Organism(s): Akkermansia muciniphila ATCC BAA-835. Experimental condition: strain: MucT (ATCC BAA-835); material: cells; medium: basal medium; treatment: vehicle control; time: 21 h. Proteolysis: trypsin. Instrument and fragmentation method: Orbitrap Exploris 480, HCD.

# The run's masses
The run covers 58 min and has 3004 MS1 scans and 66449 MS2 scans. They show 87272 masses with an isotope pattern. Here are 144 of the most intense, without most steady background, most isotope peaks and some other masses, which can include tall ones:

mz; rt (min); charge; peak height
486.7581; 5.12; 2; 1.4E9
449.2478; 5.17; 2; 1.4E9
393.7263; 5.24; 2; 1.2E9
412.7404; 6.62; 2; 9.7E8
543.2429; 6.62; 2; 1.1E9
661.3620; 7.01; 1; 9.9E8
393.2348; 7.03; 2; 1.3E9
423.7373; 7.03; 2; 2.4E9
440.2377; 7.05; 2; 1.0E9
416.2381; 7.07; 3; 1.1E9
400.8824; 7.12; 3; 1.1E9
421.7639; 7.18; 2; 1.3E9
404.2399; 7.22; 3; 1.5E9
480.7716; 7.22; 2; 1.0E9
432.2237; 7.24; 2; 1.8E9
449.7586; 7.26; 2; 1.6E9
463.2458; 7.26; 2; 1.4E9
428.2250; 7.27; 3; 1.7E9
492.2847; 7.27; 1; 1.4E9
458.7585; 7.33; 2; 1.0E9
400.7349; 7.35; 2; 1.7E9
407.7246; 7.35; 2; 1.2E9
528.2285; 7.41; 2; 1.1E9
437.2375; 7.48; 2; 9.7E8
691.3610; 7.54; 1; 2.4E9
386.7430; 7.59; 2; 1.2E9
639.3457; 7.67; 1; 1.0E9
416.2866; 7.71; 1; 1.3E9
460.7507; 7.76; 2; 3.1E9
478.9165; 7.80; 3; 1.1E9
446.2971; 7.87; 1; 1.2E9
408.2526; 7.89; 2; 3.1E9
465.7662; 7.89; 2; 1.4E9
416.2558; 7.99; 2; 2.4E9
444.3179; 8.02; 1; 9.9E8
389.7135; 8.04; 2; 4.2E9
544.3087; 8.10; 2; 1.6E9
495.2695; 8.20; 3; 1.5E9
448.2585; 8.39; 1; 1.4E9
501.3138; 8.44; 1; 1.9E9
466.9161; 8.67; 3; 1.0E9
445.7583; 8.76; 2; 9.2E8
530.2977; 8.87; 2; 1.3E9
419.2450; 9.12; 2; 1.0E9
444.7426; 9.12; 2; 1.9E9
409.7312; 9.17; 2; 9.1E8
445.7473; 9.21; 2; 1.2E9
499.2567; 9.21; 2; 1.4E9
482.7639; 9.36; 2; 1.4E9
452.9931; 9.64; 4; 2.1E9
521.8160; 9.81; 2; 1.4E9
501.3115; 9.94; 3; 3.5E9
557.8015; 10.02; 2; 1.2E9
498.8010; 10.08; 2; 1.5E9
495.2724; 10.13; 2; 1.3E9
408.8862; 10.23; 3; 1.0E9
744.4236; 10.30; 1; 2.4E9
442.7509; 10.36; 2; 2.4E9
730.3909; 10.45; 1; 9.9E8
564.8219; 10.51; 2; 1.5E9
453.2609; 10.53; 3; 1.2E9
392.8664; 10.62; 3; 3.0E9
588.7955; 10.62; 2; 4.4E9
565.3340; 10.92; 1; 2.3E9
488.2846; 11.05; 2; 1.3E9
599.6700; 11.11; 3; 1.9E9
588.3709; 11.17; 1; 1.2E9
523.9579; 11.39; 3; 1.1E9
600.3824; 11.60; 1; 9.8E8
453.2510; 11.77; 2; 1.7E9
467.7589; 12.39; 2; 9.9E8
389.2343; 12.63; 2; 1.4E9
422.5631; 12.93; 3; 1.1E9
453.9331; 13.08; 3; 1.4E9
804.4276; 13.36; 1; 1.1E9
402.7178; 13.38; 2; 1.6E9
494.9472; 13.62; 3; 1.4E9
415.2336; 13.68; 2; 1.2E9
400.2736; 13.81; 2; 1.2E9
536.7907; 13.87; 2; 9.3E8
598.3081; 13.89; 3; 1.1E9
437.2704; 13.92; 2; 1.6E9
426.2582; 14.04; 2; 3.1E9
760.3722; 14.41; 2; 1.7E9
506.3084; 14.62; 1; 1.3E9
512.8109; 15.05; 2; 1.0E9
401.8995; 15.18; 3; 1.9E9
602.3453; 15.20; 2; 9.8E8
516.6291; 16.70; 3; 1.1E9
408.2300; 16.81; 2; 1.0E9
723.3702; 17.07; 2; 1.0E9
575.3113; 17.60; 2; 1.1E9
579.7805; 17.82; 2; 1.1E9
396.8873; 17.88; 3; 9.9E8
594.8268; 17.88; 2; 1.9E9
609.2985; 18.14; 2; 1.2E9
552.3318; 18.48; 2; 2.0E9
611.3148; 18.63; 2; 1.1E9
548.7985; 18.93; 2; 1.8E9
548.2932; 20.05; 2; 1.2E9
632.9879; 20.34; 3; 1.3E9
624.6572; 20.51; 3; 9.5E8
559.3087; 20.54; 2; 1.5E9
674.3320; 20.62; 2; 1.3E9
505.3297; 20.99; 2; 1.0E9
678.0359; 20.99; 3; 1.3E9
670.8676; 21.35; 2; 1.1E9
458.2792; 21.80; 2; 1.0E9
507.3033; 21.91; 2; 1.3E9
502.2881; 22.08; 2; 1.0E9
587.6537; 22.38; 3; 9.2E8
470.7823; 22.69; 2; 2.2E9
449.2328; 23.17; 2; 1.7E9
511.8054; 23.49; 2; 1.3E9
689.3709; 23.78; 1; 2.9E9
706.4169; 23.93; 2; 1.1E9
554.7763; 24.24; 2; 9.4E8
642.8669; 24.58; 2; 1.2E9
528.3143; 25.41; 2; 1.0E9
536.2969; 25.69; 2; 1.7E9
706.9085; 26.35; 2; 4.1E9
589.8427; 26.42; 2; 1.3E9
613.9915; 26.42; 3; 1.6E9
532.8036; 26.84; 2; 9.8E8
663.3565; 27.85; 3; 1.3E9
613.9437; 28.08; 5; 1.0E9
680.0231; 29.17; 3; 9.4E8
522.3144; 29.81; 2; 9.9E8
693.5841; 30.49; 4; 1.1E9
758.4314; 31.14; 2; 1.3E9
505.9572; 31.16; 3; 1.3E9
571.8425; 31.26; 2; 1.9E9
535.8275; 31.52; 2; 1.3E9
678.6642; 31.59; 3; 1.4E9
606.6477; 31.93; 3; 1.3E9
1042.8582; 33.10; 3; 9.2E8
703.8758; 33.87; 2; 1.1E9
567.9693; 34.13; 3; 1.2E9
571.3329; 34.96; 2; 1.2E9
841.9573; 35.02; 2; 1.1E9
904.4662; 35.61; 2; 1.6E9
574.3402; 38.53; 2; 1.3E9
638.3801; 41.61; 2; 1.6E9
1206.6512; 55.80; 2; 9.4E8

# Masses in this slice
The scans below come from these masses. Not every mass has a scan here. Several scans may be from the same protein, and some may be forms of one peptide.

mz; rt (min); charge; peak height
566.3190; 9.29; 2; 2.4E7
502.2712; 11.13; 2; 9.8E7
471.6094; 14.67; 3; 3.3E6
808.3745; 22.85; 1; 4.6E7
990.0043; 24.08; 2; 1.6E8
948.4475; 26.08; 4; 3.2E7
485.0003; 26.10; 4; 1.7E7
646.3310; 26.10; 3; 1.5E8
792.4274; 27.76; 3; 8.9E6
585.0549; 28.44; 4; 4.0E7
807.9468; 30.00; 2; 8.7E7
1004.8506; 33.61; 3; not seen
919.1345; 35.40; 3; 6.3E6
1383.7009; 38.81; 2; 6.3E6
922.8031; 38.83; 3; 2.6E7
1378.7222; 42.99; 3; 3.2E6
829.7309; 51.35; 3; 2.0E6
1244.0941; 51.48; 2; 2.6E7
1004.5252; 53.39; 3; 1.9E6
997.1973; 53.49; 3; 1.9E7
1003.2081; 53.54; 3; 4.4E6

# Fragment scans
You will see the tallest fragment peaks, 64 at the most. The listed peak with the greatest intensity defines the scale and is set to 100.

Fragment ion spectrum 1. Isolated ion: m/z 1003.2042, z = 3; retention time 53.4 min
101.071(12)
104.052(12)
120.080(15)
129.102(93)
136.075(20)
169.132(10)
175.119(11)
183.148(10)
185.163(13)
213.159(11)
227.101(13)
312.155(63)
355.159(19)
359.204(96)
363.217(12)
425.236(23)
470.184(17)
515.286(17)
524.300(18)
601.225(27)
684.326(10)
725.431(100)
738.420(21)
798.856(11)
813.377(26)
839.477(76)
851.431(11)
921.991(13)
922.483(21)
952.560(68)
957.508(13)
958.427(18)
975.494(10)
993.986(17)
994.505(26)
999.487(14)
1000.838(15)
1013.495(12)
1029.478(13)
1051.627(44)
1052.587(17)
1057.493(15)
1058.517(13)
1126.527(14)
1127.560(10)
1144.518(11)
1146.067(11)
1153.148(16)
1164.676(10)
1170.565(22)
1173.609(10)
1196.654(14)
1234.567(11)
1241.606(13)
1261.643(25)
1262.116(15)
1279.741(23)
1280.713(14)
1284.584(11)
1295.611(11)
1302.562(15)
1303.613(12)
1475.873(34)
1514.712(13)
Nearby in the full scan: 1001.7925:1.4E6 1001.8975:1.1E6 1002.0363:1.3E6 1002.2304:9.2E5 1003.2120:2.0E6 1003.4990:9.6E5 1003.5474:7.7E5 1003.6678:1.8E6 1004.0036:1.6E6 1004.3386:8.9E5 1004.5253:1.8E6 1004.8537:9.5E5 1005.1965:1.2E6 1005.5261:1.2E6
Assigned peaks: 175.119 = y1 +R; 359.204 = y3 +PS; 515.286 = y5 +GV; 725.431 = y7 +PL; 363.217 = y7^2; 839.477 = y8 +N; 952.560 = y9 +L; 1051.627 = y10 +V; 1279.741 = y12 +DI; 1475.873 = y14 +PV; 738.420 = y14^2; 213.159 = b2 +IV; 185.163 = a2; 312.155 = PVD internal; 355.159 = PEQ internal; 101.071 = imm(Q); 104.052 = imm(M); 120.080 = imm(F)
Best match: IVPEQDM(+15.99)PFLADGTPVDIVLNPLGVPSR at M+2 [more likely than not, 80%]
From: DNA-directed RNA polymerase subunit beta (rpoB, B2UQY2), if the peptide is right

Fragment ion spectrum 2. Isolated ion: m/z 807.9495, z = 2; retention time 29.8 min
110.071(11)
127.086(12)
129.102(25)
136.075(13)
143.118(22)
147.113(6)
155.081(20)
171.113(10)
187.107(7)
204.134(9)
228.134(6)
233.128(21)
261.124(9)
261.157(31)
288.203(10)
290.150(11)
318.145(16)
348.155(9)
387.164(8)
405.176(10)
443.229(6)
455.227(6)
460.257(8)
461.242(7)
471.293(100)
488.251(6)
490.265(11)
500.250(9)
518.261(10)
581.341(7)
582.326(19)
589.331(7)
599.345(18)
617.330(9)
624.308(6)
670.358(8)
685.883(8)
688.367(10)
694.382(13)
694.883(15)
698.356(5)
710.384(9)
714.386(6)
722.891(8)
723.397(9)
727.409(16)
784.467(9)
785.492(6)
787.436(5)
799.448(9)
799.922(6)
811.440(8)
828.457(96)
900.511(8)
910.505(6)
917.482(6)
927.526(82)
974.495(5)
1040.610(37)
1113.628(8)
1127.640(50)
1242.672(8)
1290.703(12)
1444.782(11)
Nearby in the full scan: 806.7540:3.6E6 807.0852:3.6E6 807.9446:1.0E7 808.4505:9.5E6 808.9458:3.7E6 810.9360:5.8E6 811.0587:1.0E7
Assigned peaks: 147.113 = y1 +K; 204.134 = y2 +G; 261.157 = y3 +G; 471.293 = y5 +PL; 599.345 = y6 +Q; 727.409 = y7 +Q; 828.457 = y8 +T; 927.526 = y9 +V; 1040.610 = y10 +L; 1127.640 = y11 +S; 1290.703 = y12 +Y; 694.382 = y13^2 +P; 1444.782 = y14 +G; 722.891 = y14^2; 171.113 = b2 +AV; 228.134 = b3 +G; 488.251 = b5 +PY; 688.367 = b7 +SL; 787.436 = b8 +V; 129.102 = y1-H2O; 187.107 = y2-NH3; 582.326 = y6-NH3; 710.384 = y7-NH3; 910.505 = y9-NH3; 714.386 = y14-NH3^2; 670.358 = b7-H2O; 143.118 = a2; 460.257 = a5; 127.086 = GP-CO internal; 155.081 = GP internal; 233.128 = PY-CO internal; 261.124 = PY internal; 318.145 = GPY internal; 348.155 = PYS internal; 405.176 = GPYS internal; 455.227 = TQQP internal; 461.242 = PYSL internal; 136.075 = imm(Y); 694.883 = y13^2 isotope; 723.397 = y14^2 isotope
Best match: AVGPYSLVTQQPLGGK [almost certain, 99%]
From: DNA-directed RNA polymerase subunit beta (rpoB, B2UQY2)
Looks chimeric with: MNKENVDGLVIDLR (2+), giving 288.203 = y2; 785.492 = y7; 900.511 = y8; 1113.628 = y10; 1242.672 = y11

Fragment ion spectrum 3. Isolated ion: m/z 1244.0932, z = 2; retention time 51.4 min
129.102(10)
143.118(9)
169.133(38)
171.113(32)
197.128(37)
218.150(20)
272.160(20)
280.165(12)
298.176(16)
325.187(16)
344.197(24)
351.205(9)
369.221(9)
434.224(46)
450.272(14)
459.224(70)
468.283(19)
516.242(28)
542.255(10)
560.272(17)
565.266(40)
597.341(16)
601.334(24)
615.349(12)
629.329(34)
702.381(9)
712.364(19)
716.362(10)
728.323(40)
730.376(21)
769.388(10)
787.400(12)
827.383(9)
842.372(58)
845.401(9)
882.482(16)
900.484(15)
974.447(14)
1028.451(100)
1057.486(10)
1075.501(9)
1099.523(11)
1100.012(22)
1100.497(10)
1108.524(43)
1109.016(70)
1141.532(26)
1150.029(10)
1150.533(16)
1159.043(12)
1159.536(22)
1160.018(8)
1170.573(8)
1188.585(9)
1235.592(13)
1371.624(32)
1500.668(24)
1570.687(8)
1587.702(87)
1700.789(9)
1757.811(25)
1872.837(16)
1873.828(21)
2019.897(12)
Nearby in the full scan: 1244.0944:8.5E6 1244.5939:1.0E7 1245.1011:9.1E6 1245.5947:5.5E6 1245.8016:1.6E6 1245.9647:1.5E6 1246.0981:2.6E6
Assigned peaks: 218.150 = y2 +AK; 434.224 = y4 +SE; 565.266 = y5 +M; 728.323 = y6 +Y; 842.372 = y7 +N; 1028.451 = y8 +W; 1141.532 = y9 +I; 1371.624 = y11 +ET; 1500.668 = y12 +E; 1587.702 = y13 +S; 1700.789 = y14 +I; 1757.811 = y15 +G; 1872.837 = y16 +D; 2019.897 = y17 +F; 1108.524 = y19^2 +PV; 1159.043 = y20^2 +T; 171.113 = b2 +VA; 272.160 = b3 +T; 468.283 = b5 +PV; 615.349 = b6 +F; 730.376 = b7 +D; 787.400 = b8 +G; 900.484 = b9 +I; 129.102 = y1-H2O; 1570.687 = y13-NH3; 1100.012 = y19-NH3^2; 1150.029 = y20-H2O^2; 1150.533 = y20-NH3^2; 351.205 = b4-H2O; 450.272 = b5-H2O; 597.341 = b6-H2O; 712.364 = b7-H2O; 769.388 = b8-H2O; 882.482 = b9-H2O; 143.118 = a2; 702.381 = a7; 1235.592 = prec-NH3^2; 169.133 = PV-CO internal; 197.128 = PV internal; 280.165 = TPV-H2O internal; 298.176 = TPV internal; 344.197 = PVF internal; 459.224 = PVFD internal; 516.242 = PVFDG internal; 629.329 = PVFDGI internal; 1159.536 = y20^2 isotope; 1873.828 = y16 isotope
Best match: VATPVFDGISEETIWNYMSEAK [almost certain, 99%]
From: DNA-directed RNA polymerase subunit beta (rpoB, B2UQY2)

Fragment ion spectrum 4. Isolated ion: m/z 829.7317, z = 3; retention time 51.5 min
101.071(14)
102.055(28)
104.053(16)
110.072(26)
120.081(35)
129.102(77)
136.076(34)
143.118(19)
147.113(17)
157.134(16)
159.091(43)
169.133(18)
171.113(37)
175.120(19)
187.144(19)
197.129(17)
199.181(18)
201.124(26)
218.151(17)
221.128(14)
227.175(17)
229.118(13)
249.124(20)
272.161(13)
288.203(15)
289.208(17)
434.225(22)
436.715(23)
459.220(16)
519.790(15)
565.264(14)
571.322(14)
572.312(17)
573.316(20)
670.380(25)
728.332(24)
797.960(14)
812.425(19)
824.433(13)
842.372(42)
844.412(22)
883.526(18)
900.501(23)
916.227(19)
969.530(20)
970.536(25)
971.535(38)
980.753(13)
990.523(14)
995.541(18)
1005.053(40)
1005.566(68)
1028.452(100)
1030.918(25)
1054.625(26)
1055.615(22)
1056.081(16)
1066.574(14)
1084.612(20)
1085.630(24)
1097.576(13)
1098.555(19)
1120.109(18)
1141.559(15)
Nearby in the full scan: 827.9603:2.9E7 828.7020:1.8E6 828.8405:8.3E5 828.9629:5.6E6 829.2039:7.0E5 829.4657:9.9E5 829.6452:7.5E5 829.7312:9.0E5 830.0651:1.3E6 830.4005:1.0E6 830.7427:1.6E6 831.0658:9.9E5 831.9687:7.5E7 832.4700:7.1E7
Same neutral mass as scan 3, at another charge and at about the same time. Recurring here: scan 3's b2, b3, y2, y4, y5, y6, y7 and y8.
Assigned peaks: 147.113 = y1 +K; 218.151 = y2 +A; 434.225 = y4 +SE; 565.264 = y5 +M; 728.332 = y6 +Y; 842.372 = y7 +N; 1028.452 = y8 +W; 171.113 = b2 +VA; 272.161 = b3 +T; 129.102 = y1-H2O; 201.124 = y2-NH3; 1098.555 = b11-H2O; 143.118 = a2; 102.055 = imm(E); 104.053 = imm(M); 120.081 = imm(F); 136.076 = imm(Y); 159.091 = imm(W)
Best match: VATPVFDGISEETIWNYMSEAK [highly likely, 90%]
From: DNA-directed RNA polymerase subunit beta (rpoB, B2UQY2)

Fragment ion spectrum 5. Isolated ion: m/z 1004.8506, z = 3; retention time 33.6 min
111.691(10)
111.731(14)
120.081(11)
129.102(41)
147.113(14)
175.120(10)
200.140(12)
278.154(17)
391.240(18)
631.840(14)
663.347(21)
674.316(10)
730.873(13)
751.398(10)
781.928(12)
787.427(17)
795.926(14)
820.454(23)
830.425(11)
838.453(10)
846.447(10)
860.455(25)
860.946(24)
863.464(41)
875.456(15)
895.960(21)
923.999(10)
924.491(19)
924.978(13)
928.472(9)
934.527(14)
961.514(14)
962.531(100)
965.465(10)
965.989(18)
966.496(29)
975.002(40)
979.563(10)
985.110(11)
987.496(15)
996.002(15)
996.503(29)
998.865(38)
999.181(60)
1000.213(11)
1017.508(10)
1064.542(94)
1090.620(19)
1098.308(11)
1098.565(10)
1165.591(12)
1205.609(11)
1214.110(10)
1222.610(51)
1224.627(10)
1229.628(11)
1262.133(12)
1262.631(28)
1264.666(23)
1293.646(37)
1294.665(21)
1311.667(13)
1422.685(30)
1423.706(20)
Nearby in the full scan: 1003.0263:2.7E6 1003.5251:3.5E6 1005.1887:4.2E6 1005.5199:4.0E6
Assigned peaks: 147.113 = y1 +K; 278.154 = y2 +M; 391.240 = y3 +L; 838.453 = y7; 1064.542 = y9 +PE; 1165.591 = y10 +T; 1222.610 = y11 +G; 1293.646 = y12 +A; 1422.685 = y13 +E; 663.347 = b5; 863.464 = b7 +SI; 962.531 = b8 +V; 1090.620 = b9 +K; 631.840 = b11^2 +GD; 795.926 = b14^2 +NTL; 860.455 = b15^2 +E; 895.960 = b16^2 +A; 924.491 = b17^2 +G; 975.002 = b18^2 +T; 1262.133 = b23^2; 1311.667 = b24^2 +V; 129.102 = y1-H2O; 820.454 = y7-H2O; 1205.609 = y11-NH3; 1017.508 = y19-NH3^2; 846.447 = b7-NH3; 730.873 = b13-NH3^2; 787.427 = b14-NH3^2; 965.989 = b18-H2O^2; 966.496 = b18-NH3^2; 998.865 = prec-H2O^3; 999.181 = prec-NH3^3; 674.316 = PESFNV internal; 120.081 = imm(F); 1262.631 = b23^2 isotope
Best match: TRIYESIVKGDNTLEAGTPESFNVLMK [almost certain, 99%]
From: DNA-directed RNA polymerase subunit beta (rpoB, B2UQY2)

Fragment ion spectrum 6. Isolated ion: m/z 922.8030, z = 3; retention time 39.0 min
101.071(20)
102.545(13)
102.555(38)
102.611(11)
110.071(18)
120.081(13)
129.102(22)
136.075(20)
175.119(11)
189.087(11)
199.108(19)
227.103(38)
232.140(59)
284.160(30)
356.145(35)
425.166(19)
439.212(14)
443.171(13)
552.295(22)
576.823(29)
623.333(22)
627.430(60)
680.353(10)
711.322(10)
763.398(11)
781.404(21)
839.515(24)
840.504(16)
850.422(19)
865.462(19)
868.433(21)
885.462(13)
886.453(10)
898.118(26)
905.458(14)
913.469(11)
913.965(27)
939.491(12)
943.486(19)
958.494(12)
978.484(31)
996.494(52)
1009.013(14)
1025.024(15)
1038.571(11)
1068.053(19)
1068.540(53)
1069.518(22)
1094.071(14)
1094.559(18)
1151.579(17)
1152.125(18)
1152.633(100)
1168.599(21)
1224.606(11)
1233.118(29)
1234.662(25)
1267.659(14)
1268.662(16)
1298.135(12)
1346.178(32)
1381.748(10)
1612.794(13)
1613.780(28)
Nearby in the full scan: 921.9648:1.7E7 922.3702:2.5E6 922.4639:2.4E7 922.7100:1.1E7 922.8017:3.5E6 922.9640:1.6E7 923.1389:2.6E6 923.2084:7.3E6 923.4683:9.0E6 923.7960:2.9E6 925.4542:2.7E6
Assigned peaks: 939.491 = y8; 1038.571 = y9 +V; 865.462 = y15^2; 958.494 = y17^2 +GE; 1009.013 = y18^2 +T; 1094.071 = y20^2 +GL; 1151.579 = y21^2 +D; 1233.118 = y22^2 +Y; 189.087 = b2 +ST; 129.102 = y1-H2O; 1224.606 = y22-NH3^2; 284.160 = b3-H2O; 905.458 = b17-H2O^2; 101.071 = imm(Q); 110.071 = imm(H); 120.081 = imm(F); 136.075 = imm(Y)
Best match: STLYDGLTGEPFHNPVVVGQTYMLK [highly likely, 90%]
From: DNA-directed RNA polymerase subunit beta (rpoB, B2UQY2)
Looks chimeric with: LGMHLAGTSQPEESISYFDEILDPSEPDPVRKK (4+), giving 439.212 = b4; 552.295 = b5; 623.333 = b6; 627.430 = y5; 680.353 = b7; 781.404 = b8; 839.515 = y7; 868.433 = b9; 996.494 = b10; 1152.633 = y10; 1267.659 = y11

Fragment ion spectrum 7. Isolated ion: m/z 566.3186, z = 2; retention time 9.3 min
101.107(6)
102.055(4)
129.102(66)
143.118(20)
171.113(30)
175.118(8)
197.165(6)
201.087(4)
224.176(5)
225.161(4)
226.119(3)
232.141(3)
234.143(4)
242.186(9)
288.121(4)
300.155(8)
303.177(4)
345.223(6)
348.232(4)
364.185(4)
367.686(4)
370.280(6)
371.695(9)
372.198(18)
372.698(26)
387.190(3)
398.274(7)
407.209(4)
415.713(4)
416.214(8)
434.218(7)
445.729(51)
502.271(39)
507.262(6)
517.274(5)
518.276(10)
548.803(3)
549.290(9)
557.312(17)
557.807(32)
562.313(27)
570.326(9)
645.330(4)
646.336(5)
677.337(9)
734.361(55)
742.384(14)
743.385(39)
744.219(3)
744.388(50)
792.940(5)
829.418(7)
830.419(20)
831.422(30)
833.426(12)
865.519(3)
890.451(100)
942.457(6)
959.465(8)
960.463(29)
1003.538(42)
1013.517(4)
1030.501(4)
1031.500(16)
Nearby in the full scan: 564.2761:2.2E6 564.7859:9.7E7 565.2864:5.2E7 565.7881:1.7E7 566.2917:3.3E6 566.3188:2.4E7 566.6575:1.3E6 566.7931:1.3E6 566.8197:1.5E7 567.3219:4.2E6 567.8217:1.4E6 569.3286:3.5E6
Assigned peaks: 175.118 = y1 +R; 232.141 = y2 +G; 303.177 = y3 +A; 434.218 = y4 +M; 562.313 = y5 +K; 677.337 = y6 +D; 734.361 = y7 +G; 367.686 = y7^2; 833.426 = y8 +V; 890.451 = y9 +G; 445.729 = y9^2; 1003.538 = y10 +L; 502.271 = y10^2; 242.186 = b2 +KL; 398.274 = b4 +GV; 570.326 = b6 +GD; 224.176 = b2-H2O; 225.161 = b2-NH3; 101.107 = a1; 370.280 = a4; 557.312 = prec-H2O^2; 557.807 = prec-NH3^2
Best match: KLGVGDKMAGR [almost certain, 99%]
From: DNA-directed RNA polymerase subunit beta (rpoB, B2UQY2)
Looks chimeric with: VAESPQGDAVR (2+), giving 171.113 = b2; 300.155 = b3; 345.223 = y3; 387.190 = b4; 517.274 = y5; 645.330 = y6; 742.384 = y7; 829.418 = y8

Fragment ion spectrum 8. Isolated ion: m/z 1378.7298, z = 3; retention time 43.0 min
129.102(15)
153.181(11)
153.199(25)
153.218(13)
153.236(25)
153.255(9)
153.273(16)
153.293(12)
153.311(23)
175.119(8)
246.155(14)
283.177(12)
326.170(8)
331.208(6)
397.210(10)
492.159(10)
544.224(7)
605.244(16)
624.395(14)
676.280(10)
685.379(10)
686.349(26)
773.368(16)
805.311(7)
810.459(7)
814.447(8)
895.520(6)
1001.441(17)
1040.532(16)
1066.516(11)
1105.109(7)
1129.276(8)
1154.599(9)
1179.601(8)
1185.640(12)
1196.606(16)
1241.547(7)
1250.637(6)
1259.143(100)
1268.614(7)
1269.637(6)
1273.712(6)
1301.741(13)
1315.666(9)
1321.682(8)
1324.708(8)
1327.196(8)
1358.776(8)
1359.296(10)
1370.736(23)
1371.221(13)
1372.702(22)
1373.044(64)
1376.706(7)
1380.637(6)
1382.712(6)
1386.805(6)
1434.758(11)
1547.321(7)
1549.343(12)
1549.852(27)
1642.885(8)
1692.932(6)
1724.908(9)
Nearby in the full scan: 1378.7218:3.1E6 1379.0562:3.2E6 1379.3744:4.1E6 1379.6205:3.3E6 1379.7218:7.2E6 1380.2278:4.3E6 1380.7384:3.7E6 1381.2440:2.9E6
Assigned peaks: 175.119 = y1 +R; 246.155 = y2 +A; 624.395 = y5 +KIH; 810.459 = y7 +AD; 1273.712 = y11; 1386.805 = y12 +L; 1301.741 = y23^2; 1358.776 = y24^2 +N; 1549.343 = y27^2 +PFH; 1692.932 = y30^2 +TGE; 685.379 = y12-NH3^2; 1372.702 = prec-H2O^3; 1373.044 = prec-NH3^3; 1549.852 = y27^2 isotope
Best match: STLYDGLTGEPFHNPVVVGQTYMLKLNHLVADKIHAR [highly likely, 90%]
From: DNA-directed RNA polymerase subunit beta (rpoB, B2UQY2)
Looks chimeric with: KIPLKEQGSVEDIAALTAFLASDDAR (2+), giving 1066.516 = y10; 1179.601 = y11; 1250.637 = y12; 1321.682 = y13; 1324.708 = b12; 1434.758 = y14

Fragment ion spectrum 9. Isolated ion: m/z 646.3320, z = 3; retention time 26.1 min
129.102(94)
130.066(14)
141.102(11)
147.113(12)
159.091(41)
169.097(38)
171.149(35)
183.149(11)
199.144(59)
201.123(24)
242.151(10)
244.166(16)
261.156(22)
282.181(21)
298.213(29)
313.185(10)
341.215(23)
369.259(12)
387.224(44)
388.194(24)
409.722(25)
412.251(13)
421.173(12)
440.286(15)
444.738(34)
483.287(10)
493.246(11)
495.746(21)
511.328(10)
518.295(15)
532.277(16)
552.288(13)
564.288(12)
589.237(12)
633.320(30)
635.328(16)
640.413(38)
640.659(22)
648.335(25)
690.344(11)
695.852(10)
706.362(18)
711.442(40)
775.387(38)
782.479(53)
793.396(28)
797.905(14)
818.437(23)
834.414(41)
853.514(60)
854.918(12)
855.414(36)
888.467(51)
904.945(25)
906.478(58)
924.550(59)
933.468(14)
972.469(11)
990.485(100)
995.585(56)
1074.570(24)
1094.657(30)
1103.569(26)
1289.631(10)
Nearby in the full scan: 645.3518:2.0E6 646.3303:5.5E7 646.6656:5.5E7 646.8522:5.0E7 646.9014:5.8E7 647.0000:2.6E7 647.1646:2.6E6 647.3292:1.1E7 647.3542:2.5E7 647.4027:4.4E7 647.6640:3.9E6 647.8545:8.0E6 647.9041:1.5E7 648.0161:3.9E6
Assigned peaks: 147.113 = y1 +K; 261.156 = y3 +GG; 518.295 = y6 +GTV; 633.320 = y7 +D; 818.437 = y9 +GK; 409.722 = y9^2; 933.468 = y10 +D; 990.485 = y11 +G; 495.746 = y11^2; 1103.569 = y12 +I; 552.288 = y12^2; 695.852 = y14^2 +TW; 855.414 = y17^2 +DGF; 904.945 = y18^2 +V; 648.335 = b6; 834.414 = b7 +W; 129.102 = y1-H2O; 972.469 = y11-H2O; 640.659 = prec-NH3^3; 421.173 = DGFT internal; 159.091 = imm(W)
Best match: KVDGFTWIGDGKDGTVGGK [almost certain, 99%]
From: DNA-directed RNA polymerase subunit beta (rpoB, B2UQY2)
Looks chimeric with: VVVAAAAAPVSLPK (2+), giving 199.144 = b2; 244.166 = y2; 298.213 = b3; 440.286 = b5; 511.328 = b6; 711.442 = y7; 782.479 = y8; 853.514 = y9; 924.550 = y10; 995.585 = y11; 1094.657 = y12

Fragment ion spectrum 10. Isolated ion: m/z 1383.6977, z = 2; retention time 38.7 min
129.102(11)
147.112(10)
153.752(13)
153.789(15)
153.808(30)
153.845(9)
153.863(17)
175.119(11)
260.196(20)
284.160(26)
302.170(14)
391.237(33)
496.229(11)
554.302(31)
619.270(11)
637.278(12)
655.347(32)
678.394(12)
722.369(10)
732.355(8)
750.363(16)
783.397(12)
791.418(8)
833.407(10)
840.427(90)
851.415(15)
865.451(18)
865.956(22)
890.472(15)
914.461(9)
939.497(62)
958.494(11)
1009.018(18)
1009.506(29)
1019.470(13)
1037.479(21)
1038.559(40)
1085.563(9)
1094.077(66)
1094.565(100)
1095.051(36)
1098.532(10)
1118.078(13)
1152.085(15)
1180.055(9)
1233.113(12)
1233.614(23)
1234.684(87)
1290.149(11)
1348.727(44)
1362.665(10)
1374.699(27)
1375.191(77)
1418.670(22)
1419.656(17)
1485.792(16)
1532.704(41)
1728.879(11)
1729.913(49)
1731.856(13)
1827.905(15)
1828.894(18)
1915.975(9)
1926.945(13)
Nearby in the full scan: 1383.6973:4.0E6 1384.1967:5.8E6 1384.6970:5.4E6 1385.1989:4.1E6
Same neutral mass as scan 6, in a different charge state and at about the same time. Recurring here: that scan's y8, y9, y15^2, y17^2, y18^2, y20^2 and y22^2.
Assigned peaks: 147.112 = y1 +K; 260.196 = y2 +L; 391.237 = y3 +M; 554.302 = y4 +Y; 655.347 = y5 +T; 783.397 = y6 +Q; 840.427 = y7 +G; 939.497 = y8 +V; 1038.559 = y9 +V; 1234.684 = y11 +PV; 1348.727 = y12 +N; 1485.792 = y13 +H; 1729.913 = y15 +PF; 865.451 = y15^2; 1915.975 = y17 +GE; 958.494 = y17^2; 1009.018 = y18^2 +T; 1094.077 = y20^2 +GL; 1233.113 = y22^2 +YD; 302.170 = b3 +STL; 637.278 = b6 +YDG; 750.363 = b7 +L; 851.415 = b8 +T; 1037.479 = b10 +GE; 1418.670 = b13 +PFH; 1532.704 = b14 +N; 1827.905 = b17 +PVV; 914.461 = b17^2; 1926.945 = b18 +V; 129.102 = y1-H2O; 1085.563 = y20-NH3^2; 284.160 = b3-H2O; 619.270 = b6-H2O; 732.355 = b7-H2O; 833.407 = b8-H2O; 1019.470 = b10-H2O; 1098.532 = b21-NH3^2; 1180.055 = b22-NH3^2; 722.369 = a7; 1374.699 = prec-H2O^2; 1375.191 = prec-NH3^2; 496.229 = PFHN internal; 865.956 = y15^2 isotope; 1233.614 = y22^2 isotope; 1828.894 = b17 isotope
Best match: STLYDGLTGEPFHNPVVVGQTYMLK [almost certain, 99%]
From: DNA-directed RNA polymerase subunit beta (rpoB, B2UQY2)

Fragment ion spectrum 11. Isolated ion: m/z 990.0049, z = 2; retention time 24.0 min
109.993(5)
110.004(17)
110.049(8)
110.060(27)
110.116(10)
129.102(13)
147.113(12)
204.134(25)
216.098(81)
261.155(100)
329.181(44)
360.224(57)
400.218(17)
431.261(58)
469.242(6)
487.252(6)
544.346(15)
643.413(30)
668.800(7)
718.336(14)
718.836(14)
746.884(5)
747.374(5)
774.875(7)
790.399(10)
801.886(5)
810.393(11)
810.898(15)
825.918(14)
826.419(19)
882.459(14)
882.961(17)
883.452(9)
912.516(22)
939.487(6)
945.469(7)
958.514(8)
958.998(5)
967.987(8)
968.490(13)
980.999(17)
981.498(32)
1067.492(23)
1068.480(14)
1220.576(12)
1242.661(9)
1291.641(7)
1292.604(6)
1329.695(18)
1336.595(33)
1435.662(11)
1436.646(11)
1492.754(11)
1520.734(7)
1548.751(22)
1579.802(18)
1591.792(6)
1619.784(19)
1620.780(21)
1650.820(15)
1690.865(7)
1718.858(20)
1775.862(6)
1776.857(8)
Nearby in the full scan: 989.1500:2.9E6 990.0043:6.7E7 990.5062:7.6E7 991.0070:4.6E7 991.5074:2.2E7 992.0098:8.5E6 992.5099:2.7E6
Assigned peaks: 147.113 = y1 +K; 204.134 = y2 +G; 261.155 = y3 +G; 360.224 = y4 +V; 1579.802 = y15; 790.399 = y15^2; 400.218 = b4; 1619.784 = b15; 810.393 = b15^2; 1718.858 = b16 +V; 1775.862 = b17 +G; 129.102 = y1-H2O; 801.886 = b15-NH3^2; 980.999 = prec-H2O^2; 981.498 = prec-NH3^2; 810.898 = b15^2 isotope; 1620.780 = b15 isotope; 1776.857 = b17 isotope
Best match: KVDGFTWIGDGK(+42.01)DGTVGGK [less likely, 25%]
From: DNA-directed RNA polymerase subunit beta (rpoB, B2UQY2), if the peptide is right

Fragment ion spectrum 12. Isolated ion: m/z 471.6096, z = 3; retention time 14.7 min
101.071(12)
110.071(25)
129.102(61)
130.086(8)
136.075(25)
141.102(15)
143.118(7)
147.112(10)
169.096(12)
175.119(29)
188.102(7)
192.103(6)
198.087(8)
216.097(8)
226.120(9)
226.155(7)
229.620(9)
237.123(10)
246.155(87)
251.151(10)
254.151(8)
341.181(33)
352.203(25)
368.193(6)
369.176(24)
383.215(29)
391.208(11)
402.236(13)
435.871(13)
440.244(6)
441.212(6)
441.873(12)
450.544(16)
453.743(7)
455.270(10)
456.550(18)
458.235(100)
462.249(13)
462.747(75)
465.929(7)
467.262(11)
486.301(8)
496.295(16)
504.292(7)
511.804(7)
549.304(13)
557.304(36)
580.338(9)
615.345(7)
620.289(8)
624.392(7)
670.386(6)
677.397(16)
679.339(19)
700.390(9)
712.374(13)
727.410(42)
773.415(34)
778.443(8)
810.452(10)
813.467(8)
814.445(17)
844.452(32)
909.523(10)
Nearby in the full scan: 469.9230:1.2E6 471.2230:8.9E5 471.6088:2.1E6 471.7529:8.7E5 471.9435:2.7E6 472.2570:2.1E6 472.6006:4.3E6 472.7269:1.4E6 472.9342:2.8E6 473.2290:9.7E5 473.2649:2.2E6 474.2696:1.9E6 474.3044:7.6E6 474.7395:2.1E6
Compared with scan 8, the neutral mass is about 2721.36 Da lighter. Recurring here: that scan's y1, y2, y5 and y7.
Assigned peaks: 175.119 = y1 +R; 246.155 = y2 +A; 383.215 = y3 +H; 496.295 = y4 +I; 624.392 = y5 +K; 810.452 = y7 +AD; 909.523 = y8 +V; 455.270 = y8^2; 511.804 = y9^2 +L; 580.338 = y10^2 +H; 254.151 = b2 +(+26.02)-LN; 391.208 = b3 +H; 504.292 = b4 +L; 237.123 = b2-NH3; 226.155 = a2; 465.929 = prec-NH3^3; 110.071 = imm(H)
Best match: (+26.02)-LNHLVADKIHAR [highly likely, 85%]
From: DNA-directed RNA polymerase subunit beta (rpoB, B2UQY2)

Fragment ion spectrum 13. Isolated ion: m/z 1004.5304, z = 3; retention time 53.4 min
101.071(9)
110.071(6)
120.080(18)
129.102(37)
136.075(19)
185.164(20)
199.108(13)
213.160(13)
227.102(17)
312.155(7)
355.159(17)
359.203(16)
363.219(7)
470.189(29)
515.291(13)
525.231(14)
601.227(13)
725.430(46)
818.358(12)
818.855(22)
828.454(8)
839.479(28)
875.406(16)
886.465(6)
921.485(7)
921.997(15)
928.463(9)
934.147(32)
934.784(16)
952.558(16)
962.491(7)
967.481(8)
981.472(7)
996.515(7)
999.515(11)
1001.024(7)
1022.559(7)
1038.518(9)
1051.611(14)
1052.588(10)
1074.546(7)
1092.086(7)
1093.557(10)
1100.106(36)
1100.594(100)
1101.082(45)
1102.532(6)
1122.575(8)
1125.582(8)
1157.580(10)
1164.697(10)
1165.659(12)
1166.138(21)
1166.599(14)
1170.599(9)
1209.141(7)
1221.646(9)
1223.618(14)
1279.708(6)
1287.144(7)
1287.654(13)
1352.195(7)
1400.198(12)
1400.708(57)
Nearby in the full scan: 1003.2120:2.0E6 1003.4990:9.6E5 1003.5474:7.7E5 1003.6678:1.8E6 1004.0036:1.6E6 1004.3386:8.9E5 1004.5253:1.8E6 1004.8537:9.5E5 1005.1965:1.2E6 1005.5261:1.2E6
Assigned peaks: 359.203 = y3 +PSR; 515.291 = y5 +GV; 725.430 = y7 +PL; 363.219 = y7^2; 839.479 = y8 +N; 952.558 = y9 +L; 1051.611 = y10 +V; 1164.697 = y11 +I; 828.454 = y16^2; 921.485 = y18^2 +AD; 1100.106 = y21^2 +PFL; 1287.144 = y24^2 +QDM; 1400.198 = y26^2 +PE; 213.160 = b2 +IV; 1170.599 = b10; 1223.618 = b11-H2O; 185.164 = a2; 355.159 = PEQ internal; 470.189 = PEQD internal; 601.227 = PEQDM internal; 101.071 = imm(Q); 120.080 = imm(F); 1287.654 = y24^2 isotope
Best match: IVPEQDMPFLADGTPVDIVLNPLGVPSR with a sodium ion in place of a proton (+21.982 Da); the site is not settled [about even, 40%]
From: DNA-directed RNA polymerase subunit beta (rpoB, B2UQY2), if the peptide is right

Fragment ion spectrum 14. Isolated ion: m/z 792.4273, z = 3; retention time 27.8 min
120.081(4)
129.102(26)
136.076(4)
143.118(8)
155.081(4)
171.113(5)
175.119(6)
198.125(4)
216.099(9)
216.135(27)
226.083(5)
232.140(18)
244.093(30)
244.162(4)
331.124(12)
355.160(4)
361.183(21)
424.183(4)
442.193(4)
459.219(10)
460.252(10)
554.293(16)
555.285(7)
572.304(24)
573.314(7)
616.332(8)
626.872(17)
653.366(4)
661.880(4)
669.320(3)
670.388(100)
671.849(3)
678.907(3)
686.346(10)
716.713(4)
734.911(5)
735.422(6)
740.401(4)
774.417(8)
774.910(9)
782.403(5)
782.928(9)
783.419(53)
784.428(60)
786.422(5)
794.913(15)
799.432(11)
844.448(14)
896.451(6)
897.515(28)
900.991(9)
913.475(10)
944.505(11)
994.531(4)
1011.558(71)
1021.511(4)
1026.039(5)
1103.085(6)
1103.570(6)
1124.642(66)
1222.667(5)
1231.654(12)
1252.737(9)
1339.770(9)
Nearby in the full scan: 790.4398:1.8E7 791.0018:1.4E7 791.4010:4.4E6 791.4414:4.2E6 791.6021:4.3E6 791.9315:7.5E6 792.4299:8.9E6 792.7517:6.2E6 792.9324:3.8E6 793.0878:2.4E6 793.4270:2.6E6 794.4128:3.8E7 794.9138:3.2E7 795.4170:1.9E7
Compared with scan 2, the neutral mass is about 760.38 Da heavier. Recurring here: scan 2's b2. Moved by the same mass, divided by the ion's charge: that scan's y3 to 1021.511 (y10 here), y5 to 1231.654 (y12 here), y14^2 to 1103.085 (y21^2 here).
Assigned peaks: 175.119 = y1 +R; 1021.511 = y10; 1231.654 = y12 +PL; 616.332 = y12^2; 794.913 = y15^2 +TQQ; 844.448 = y16^2 +V; 900.991 = y17^2 +L; 944.505 = y18^2 +S; 1026.039 = y19^2 +Y; 716.713 = y20^3 +P; 1103.085 = y21^2 +G; 171.113 = b2 +AV; 671.849 = y13-NH3^2; 143.118 = a2; 786.422 = prec-H2O^3; 136.076 = imm(Y)
Best match: AVGPYSLVTQQPLGGKAQYGGQR [highly likely, 90%]
From: DNA-directed RNA polymerase subunit beta (rpoB, B2UQY2)

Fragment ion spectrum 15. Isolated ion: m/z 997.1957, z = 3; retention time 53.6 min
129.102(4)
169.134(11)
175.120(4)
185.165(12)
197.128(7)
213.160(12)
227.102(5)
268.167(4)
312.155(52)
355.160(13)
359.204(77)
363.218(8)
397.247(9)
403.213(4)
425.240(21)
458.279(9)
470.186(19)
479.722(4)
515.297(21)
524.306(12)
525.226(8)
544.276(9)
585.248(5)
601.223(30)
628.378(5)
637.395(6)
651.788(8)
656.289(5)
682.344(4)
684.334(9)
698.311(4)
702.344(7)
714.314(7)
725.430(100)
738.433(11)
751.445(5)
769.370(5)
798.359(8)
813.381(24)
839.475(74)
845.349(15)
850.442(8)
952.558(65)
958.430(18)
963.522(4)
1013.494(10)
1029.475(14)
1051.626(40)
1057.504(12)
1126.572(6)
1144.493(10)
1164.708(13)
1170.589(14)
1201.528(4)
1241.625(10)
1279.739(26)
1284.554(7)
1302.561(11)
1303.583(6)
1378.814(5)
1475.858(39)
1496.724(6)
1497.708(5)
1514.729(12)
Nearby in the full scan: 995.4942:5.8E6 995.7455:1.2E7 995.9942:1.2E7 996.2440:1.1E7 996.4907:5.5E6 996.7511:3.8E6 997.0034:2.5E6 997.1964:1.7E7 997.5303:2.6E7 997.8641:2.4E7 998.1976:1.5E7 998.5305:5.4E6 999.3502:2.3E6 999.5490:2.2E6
Assigned peaks: 175.120 = y1 +R; 359.204 = y3 +PS; 515.297 = y5 +GV; 628.378 = y6 +L; 725.430 = y7 +P; 363.218 = y7^2; 839.475 = y8 +N; 952.558 = y9 +L; 1051.626 = y10 +V; 1164.708 = y11 +I; 1279.739 = y12 +D; 1378.814 = y13 +V; 1475.858 = y14 +P; 738.433 = y14^2; 213.160 = b2 +IV; 682.344 = b6; 813.381 = b7 +M; 1057.504 = b9 +PF; 1170.589 = b10 +L; 1241.625 = b11 +A; 1514.729 = b14 +DGT; 1496.724 = b14-H2O; 1497.708 = b14-NH3; 185.165 = a2; 169.134 = VP-CO internal; 197.128 = VP internal; 227.102 = PE internal; 268.167 = PLG internal; 312.155 = PVD internal; 355.160 = PEQ internal; 425.240 = PVDI internal; 470.186 = PEQD internal; 524.306 = PVDIV internal; 544.276 = PFLAD internal; 637.395 = PVDIVL internal
Best match: IVPEQDMPFLADGTPVDIVLNPLGVPSR [almost certain, 99%]
From: DNA-directed RNA polymerase subunit beta (rpoB, B2UQY2)

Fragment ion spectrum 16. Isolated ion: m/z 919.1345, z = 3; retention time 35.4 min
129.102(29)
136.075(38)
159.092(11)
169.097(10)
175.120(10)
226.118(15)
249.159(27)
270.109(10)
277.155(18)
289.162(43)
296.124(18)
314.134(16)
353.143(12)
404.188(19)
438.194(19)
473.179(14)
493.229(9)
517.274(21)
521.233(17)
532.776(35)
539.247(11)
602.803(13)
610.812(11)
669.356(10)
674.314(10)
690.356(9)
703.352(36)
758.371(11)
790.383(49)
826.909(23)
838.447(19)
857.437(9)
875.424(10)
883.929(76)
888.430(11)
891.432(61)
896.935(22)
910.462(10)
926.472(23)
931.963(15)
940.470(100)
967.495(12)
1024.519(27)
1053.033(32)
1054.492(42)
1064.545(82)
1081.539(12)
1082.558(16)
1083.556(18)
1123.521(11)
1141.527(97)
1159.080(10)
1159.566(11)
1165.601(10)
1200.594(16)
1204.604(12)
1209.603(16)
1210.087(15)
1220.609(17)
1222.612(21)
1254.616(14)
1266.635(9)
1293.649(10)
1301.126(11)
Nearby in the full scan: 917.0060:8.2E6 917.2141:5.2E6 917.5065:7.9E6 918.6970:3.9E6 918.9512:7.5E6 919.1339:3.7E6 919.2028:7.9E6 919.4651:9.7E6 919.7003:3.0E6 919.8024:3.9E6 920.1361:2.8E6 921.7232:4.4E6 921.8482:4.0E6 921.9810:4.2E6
Compared with scan 5, this peptide measures about 257.15 Da lighter. Shared peaks include that scan's y7, y9, y10, y11 and y12.
Assigned peaks: 838.447 = y7; 967.495 = y8 +E; 1064.545 = y9 +P; 532.776 = y9^2; 1165.601 = y10 +T; 1222.612 = y11 +G; 1293.649 = y12 +A; 277.155 = b2 +IY; 493.229 = b4 +ES; 1220.609 = b11; 610.812 = b11^2; 129.102 = y1-H2O; 1204.604 = y11-H2O; 602.803 = y11-H2O^2; 249.159 = a2; 296.124 = PES-H2O internal; 314.134 = PES internal; 674.314 = PESFNV internal; 136.075 = imm(Y)
Best match: IYESIVKGDNTLEAGTPESFNVLMK [highly likely, 90%]
From: DNA-directed RNA polymerase subunit beta (rpoB, B2UQY2)

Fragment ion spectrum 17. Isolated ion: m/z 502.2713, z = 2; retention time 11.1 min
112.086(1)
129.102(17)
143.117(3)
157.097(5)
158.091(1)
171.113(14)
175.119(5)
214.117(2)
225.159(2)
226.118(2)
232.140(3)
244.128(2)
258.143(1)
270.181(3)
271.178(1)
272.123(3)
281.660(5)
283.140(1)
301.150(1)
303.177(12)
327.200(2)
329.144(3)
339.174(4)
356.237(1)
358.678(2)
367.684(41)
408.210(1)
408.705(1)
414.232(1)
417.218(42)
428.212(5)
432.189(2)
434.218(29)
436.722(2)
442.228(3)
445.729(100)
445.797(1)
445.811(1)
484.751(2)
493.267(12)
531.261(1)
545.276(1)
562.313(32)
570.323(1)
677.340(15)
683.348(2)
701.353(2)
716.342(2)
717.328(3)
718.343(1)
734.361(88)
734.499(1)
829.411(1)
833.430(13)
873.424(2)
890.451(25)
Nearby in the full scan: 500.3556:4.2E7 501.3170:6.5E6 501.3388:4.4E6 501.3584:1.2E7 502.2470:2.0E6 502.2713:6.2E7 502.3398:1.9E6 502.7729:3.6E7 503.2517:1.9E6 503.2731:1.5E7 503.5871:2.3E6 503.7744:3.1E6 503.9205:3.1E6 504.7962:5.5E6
Against scan 7, this peptide measures about 128.09 Da lighter. The peaks in common include that scan's y4, y5, y6, y7, y7^2, y8, y9 and y9^2. Moved by the same mass: that scan's b4 to 270.181 (b3 here), b6 to 442.228 (b5 here).
Assigned peaks: 175.119 = y1 +R; 232.140 = y2 +G; 303.177 = y3 +A; 434.218 = y4 +M; 562.313 = y5 +K; 281.660 = y5^2; 677.340 = y6 +D; 339.174 = y6^2; 734.361 = y7 +G; 367.684 = y7^2; 833.430 = y8 +V; 417.218 = y8^2; 890.451 = y9 +G; 445.729 = y9^2; 171.113 = b2 +LG; 270.181 = b3 +V; 327.200 = b4 +G; 442.228 = b5 +D; 570.323 = b6 +K; 158.091 = y1-NH3; 717.328 = y7-NH3; 358.678 = y7-H2O^2; 408.210 = y8-H2O^2; 408.705 = y8-NH3^2; 873.424 = y9-NH3; 436.722 = y9-H2O^2; 683.348 = b7-H2O; 143.117 = a2; 414.232 = a5; 493.267 = prec-H2O^2; 129.102 = GV-CO internal; 157.097 = GV internal; 214.117 = GVG internal; 244.128 = DK internal; 272.123 = VGD internal; 301.150 = GDK internal; 329.144 = GVGD internal; 432.189 = GDKM internal; 112.086 = imm(R-NH3)
Best match: LGVGDKMAGR [almost certain, 99%]
From: DNA-directed RNA polymerase subunit beta (rpoB, B2UQY2)

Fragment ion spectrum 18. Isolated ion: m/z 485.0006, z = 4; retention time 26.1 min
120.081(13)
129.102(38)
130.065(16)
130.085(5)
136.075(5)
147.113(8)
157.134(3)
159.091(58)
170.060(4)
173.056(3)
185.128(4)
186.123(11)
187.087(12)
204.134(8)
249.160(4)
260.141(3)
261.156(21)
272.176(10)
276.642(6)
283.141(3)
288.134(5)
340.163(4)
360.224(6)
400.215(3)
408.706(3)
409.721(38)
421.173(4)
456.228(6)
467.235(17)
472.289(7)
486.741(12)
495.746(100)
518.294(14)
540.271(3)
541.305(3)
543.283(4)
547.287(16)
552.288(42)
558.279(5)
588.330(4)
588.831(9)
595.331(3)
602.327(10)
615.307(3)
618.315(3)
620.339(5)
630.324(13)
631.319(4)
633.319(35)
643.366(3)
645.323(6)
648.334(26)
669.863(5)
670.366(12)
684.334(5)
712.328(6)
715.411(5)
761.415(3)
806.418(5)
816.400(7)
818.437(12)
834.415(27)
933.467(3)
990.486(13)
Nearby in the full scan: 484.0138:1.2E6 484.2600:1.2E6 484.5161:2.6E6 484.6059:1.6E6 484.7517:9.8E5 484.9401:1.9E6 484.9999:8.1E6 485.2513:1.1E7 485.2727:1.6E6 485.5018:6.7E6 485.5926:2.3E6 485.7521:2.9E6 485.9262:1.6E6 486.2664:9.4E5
The same neutral mass as scan 9, at another charge and at about the same time. Shared peaks include that scan's y6, y7, y9, y9^2, y10, y11, y11^2 and y12^2.
Assigned peaks: 147.113 = y1 +K; 204.134 = y2 +G; 261.156 = y3 +G; 360.224 = y4 +V; 518.294 = y6 +GT; 633.319 = y7 +D; 761.415 = y8 +K; 818.437 = y9 +G; 409.721 = y9^2; 933.467 = y10 +D; 467.235 = y10^2; 990.486 = y11 +G; 495.746 = y11^2; 552.288 = y12^2 +I; 645.323 = y13^2 +W; 400.215 = b4; 547.287 = b5 +F; 648.334 = b6 +T; 834.415 = b7 +W; 129.102 = y1-H2O; 130.085 = y1-NH3; 186.123 = y2-H2O; 615.307 = y7-H2O; 486.741 = y11-H2O^2; 543.283 = y12-H2O^2; 630.324 = b6-H2O; 816.400 = b7-H2O; 408.706 = b7-H2O^2; 620.339 = a6; 806.418 = a7; 173.056 = DG internal; 260.141 = TW-CO internal; 288.134 = TW internal; 421.173 = DGFT internal; 120.081 = imm(F); 159.091 = imm(W)
Best match: KVDGFTWIGDGKDGTVGGK [almost certain, 99%]
From: DNA-directed RNA polymerase subunit beta (rpoB, B2UQY2)

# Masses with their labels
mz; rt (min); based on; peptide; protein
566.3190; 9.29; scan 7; KLGVGDKMAGR; rpoB
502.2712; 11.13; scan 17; LGVGDKMAGR; rpoB
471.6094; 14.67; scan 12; (+26.02)-LNHLVADKIHAR; rpoB
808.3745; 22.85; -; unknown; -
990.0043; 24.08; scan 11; KVDGFTWIGDGK(+42.01)DGTVGGK (only a guess); rpoB, if the peptide is right
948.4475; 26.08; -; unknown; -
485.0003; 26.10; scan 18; KVDGFTWIGDGKDGTVGGK; rpoB
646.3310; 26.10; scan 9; KVDGFTWIGDGKDGTVGGK; rpoB
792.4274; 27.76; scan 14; AVGPYSLVTQQPLGGKAQYGGQR; rpoB
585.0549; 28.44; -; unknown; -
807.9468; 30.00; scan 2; AVGPYSLVTQQPLGGK; rpoB
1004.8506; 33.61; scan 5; TRIYESIVKGDNTLEAGTPESFNVLMK; rpoB
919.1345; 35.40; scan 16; IYESIVKGDNTLEAGTPESFNVLMK; rpoB
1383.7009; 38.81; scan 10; STLYDGLTGEPFHNPVVVGQTYMLK; rpoB
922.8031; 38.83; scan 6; STLYDGLTGEPFHNPVVVGQTYMLK; rpoB
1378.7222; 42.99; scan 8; STLYDGLTGEPFHNPVVVGQTYMLKLNHLVADKIHAR; rpoB
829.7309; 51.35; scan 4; VATPVFDGISEETIWNYMSEAK; rpoB
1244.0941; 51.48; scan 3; VATPVFDGISEETIWNYMSEAK; rpoB
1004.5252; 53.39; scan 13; IVPEQDMPFLADGTPVDIVLNPLGVPSR and a sodium ion in place of a proton (+21.982 Da), position not fixed by the fragments (only a guess); rpoB, if the peptide is right
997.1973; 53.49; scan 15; IVPEQDMPFLADGTPVDIVLNPLGVPSR; rpoB
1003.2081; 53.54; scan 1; IVPEQDM(+15.99)PFLADGTPVDIVLNPLGVPSR at M+2 (uncertain); rpoB, if the peptide is right

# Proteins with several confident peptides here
- Scans 2, 3, 4, 5, 6, 7, 8, 9, 10, 12, 14, 15, 16, 17 and 18: 12 peptides of DNA-directed RNA polymerase subunit beta (rpoB, B2UQY2). These scans cover residues 1029-1039, 1049-1076, 1098-1198 and 1231-1257 of its 1312 residues. Scans 1, 11 and 13 may belong here too.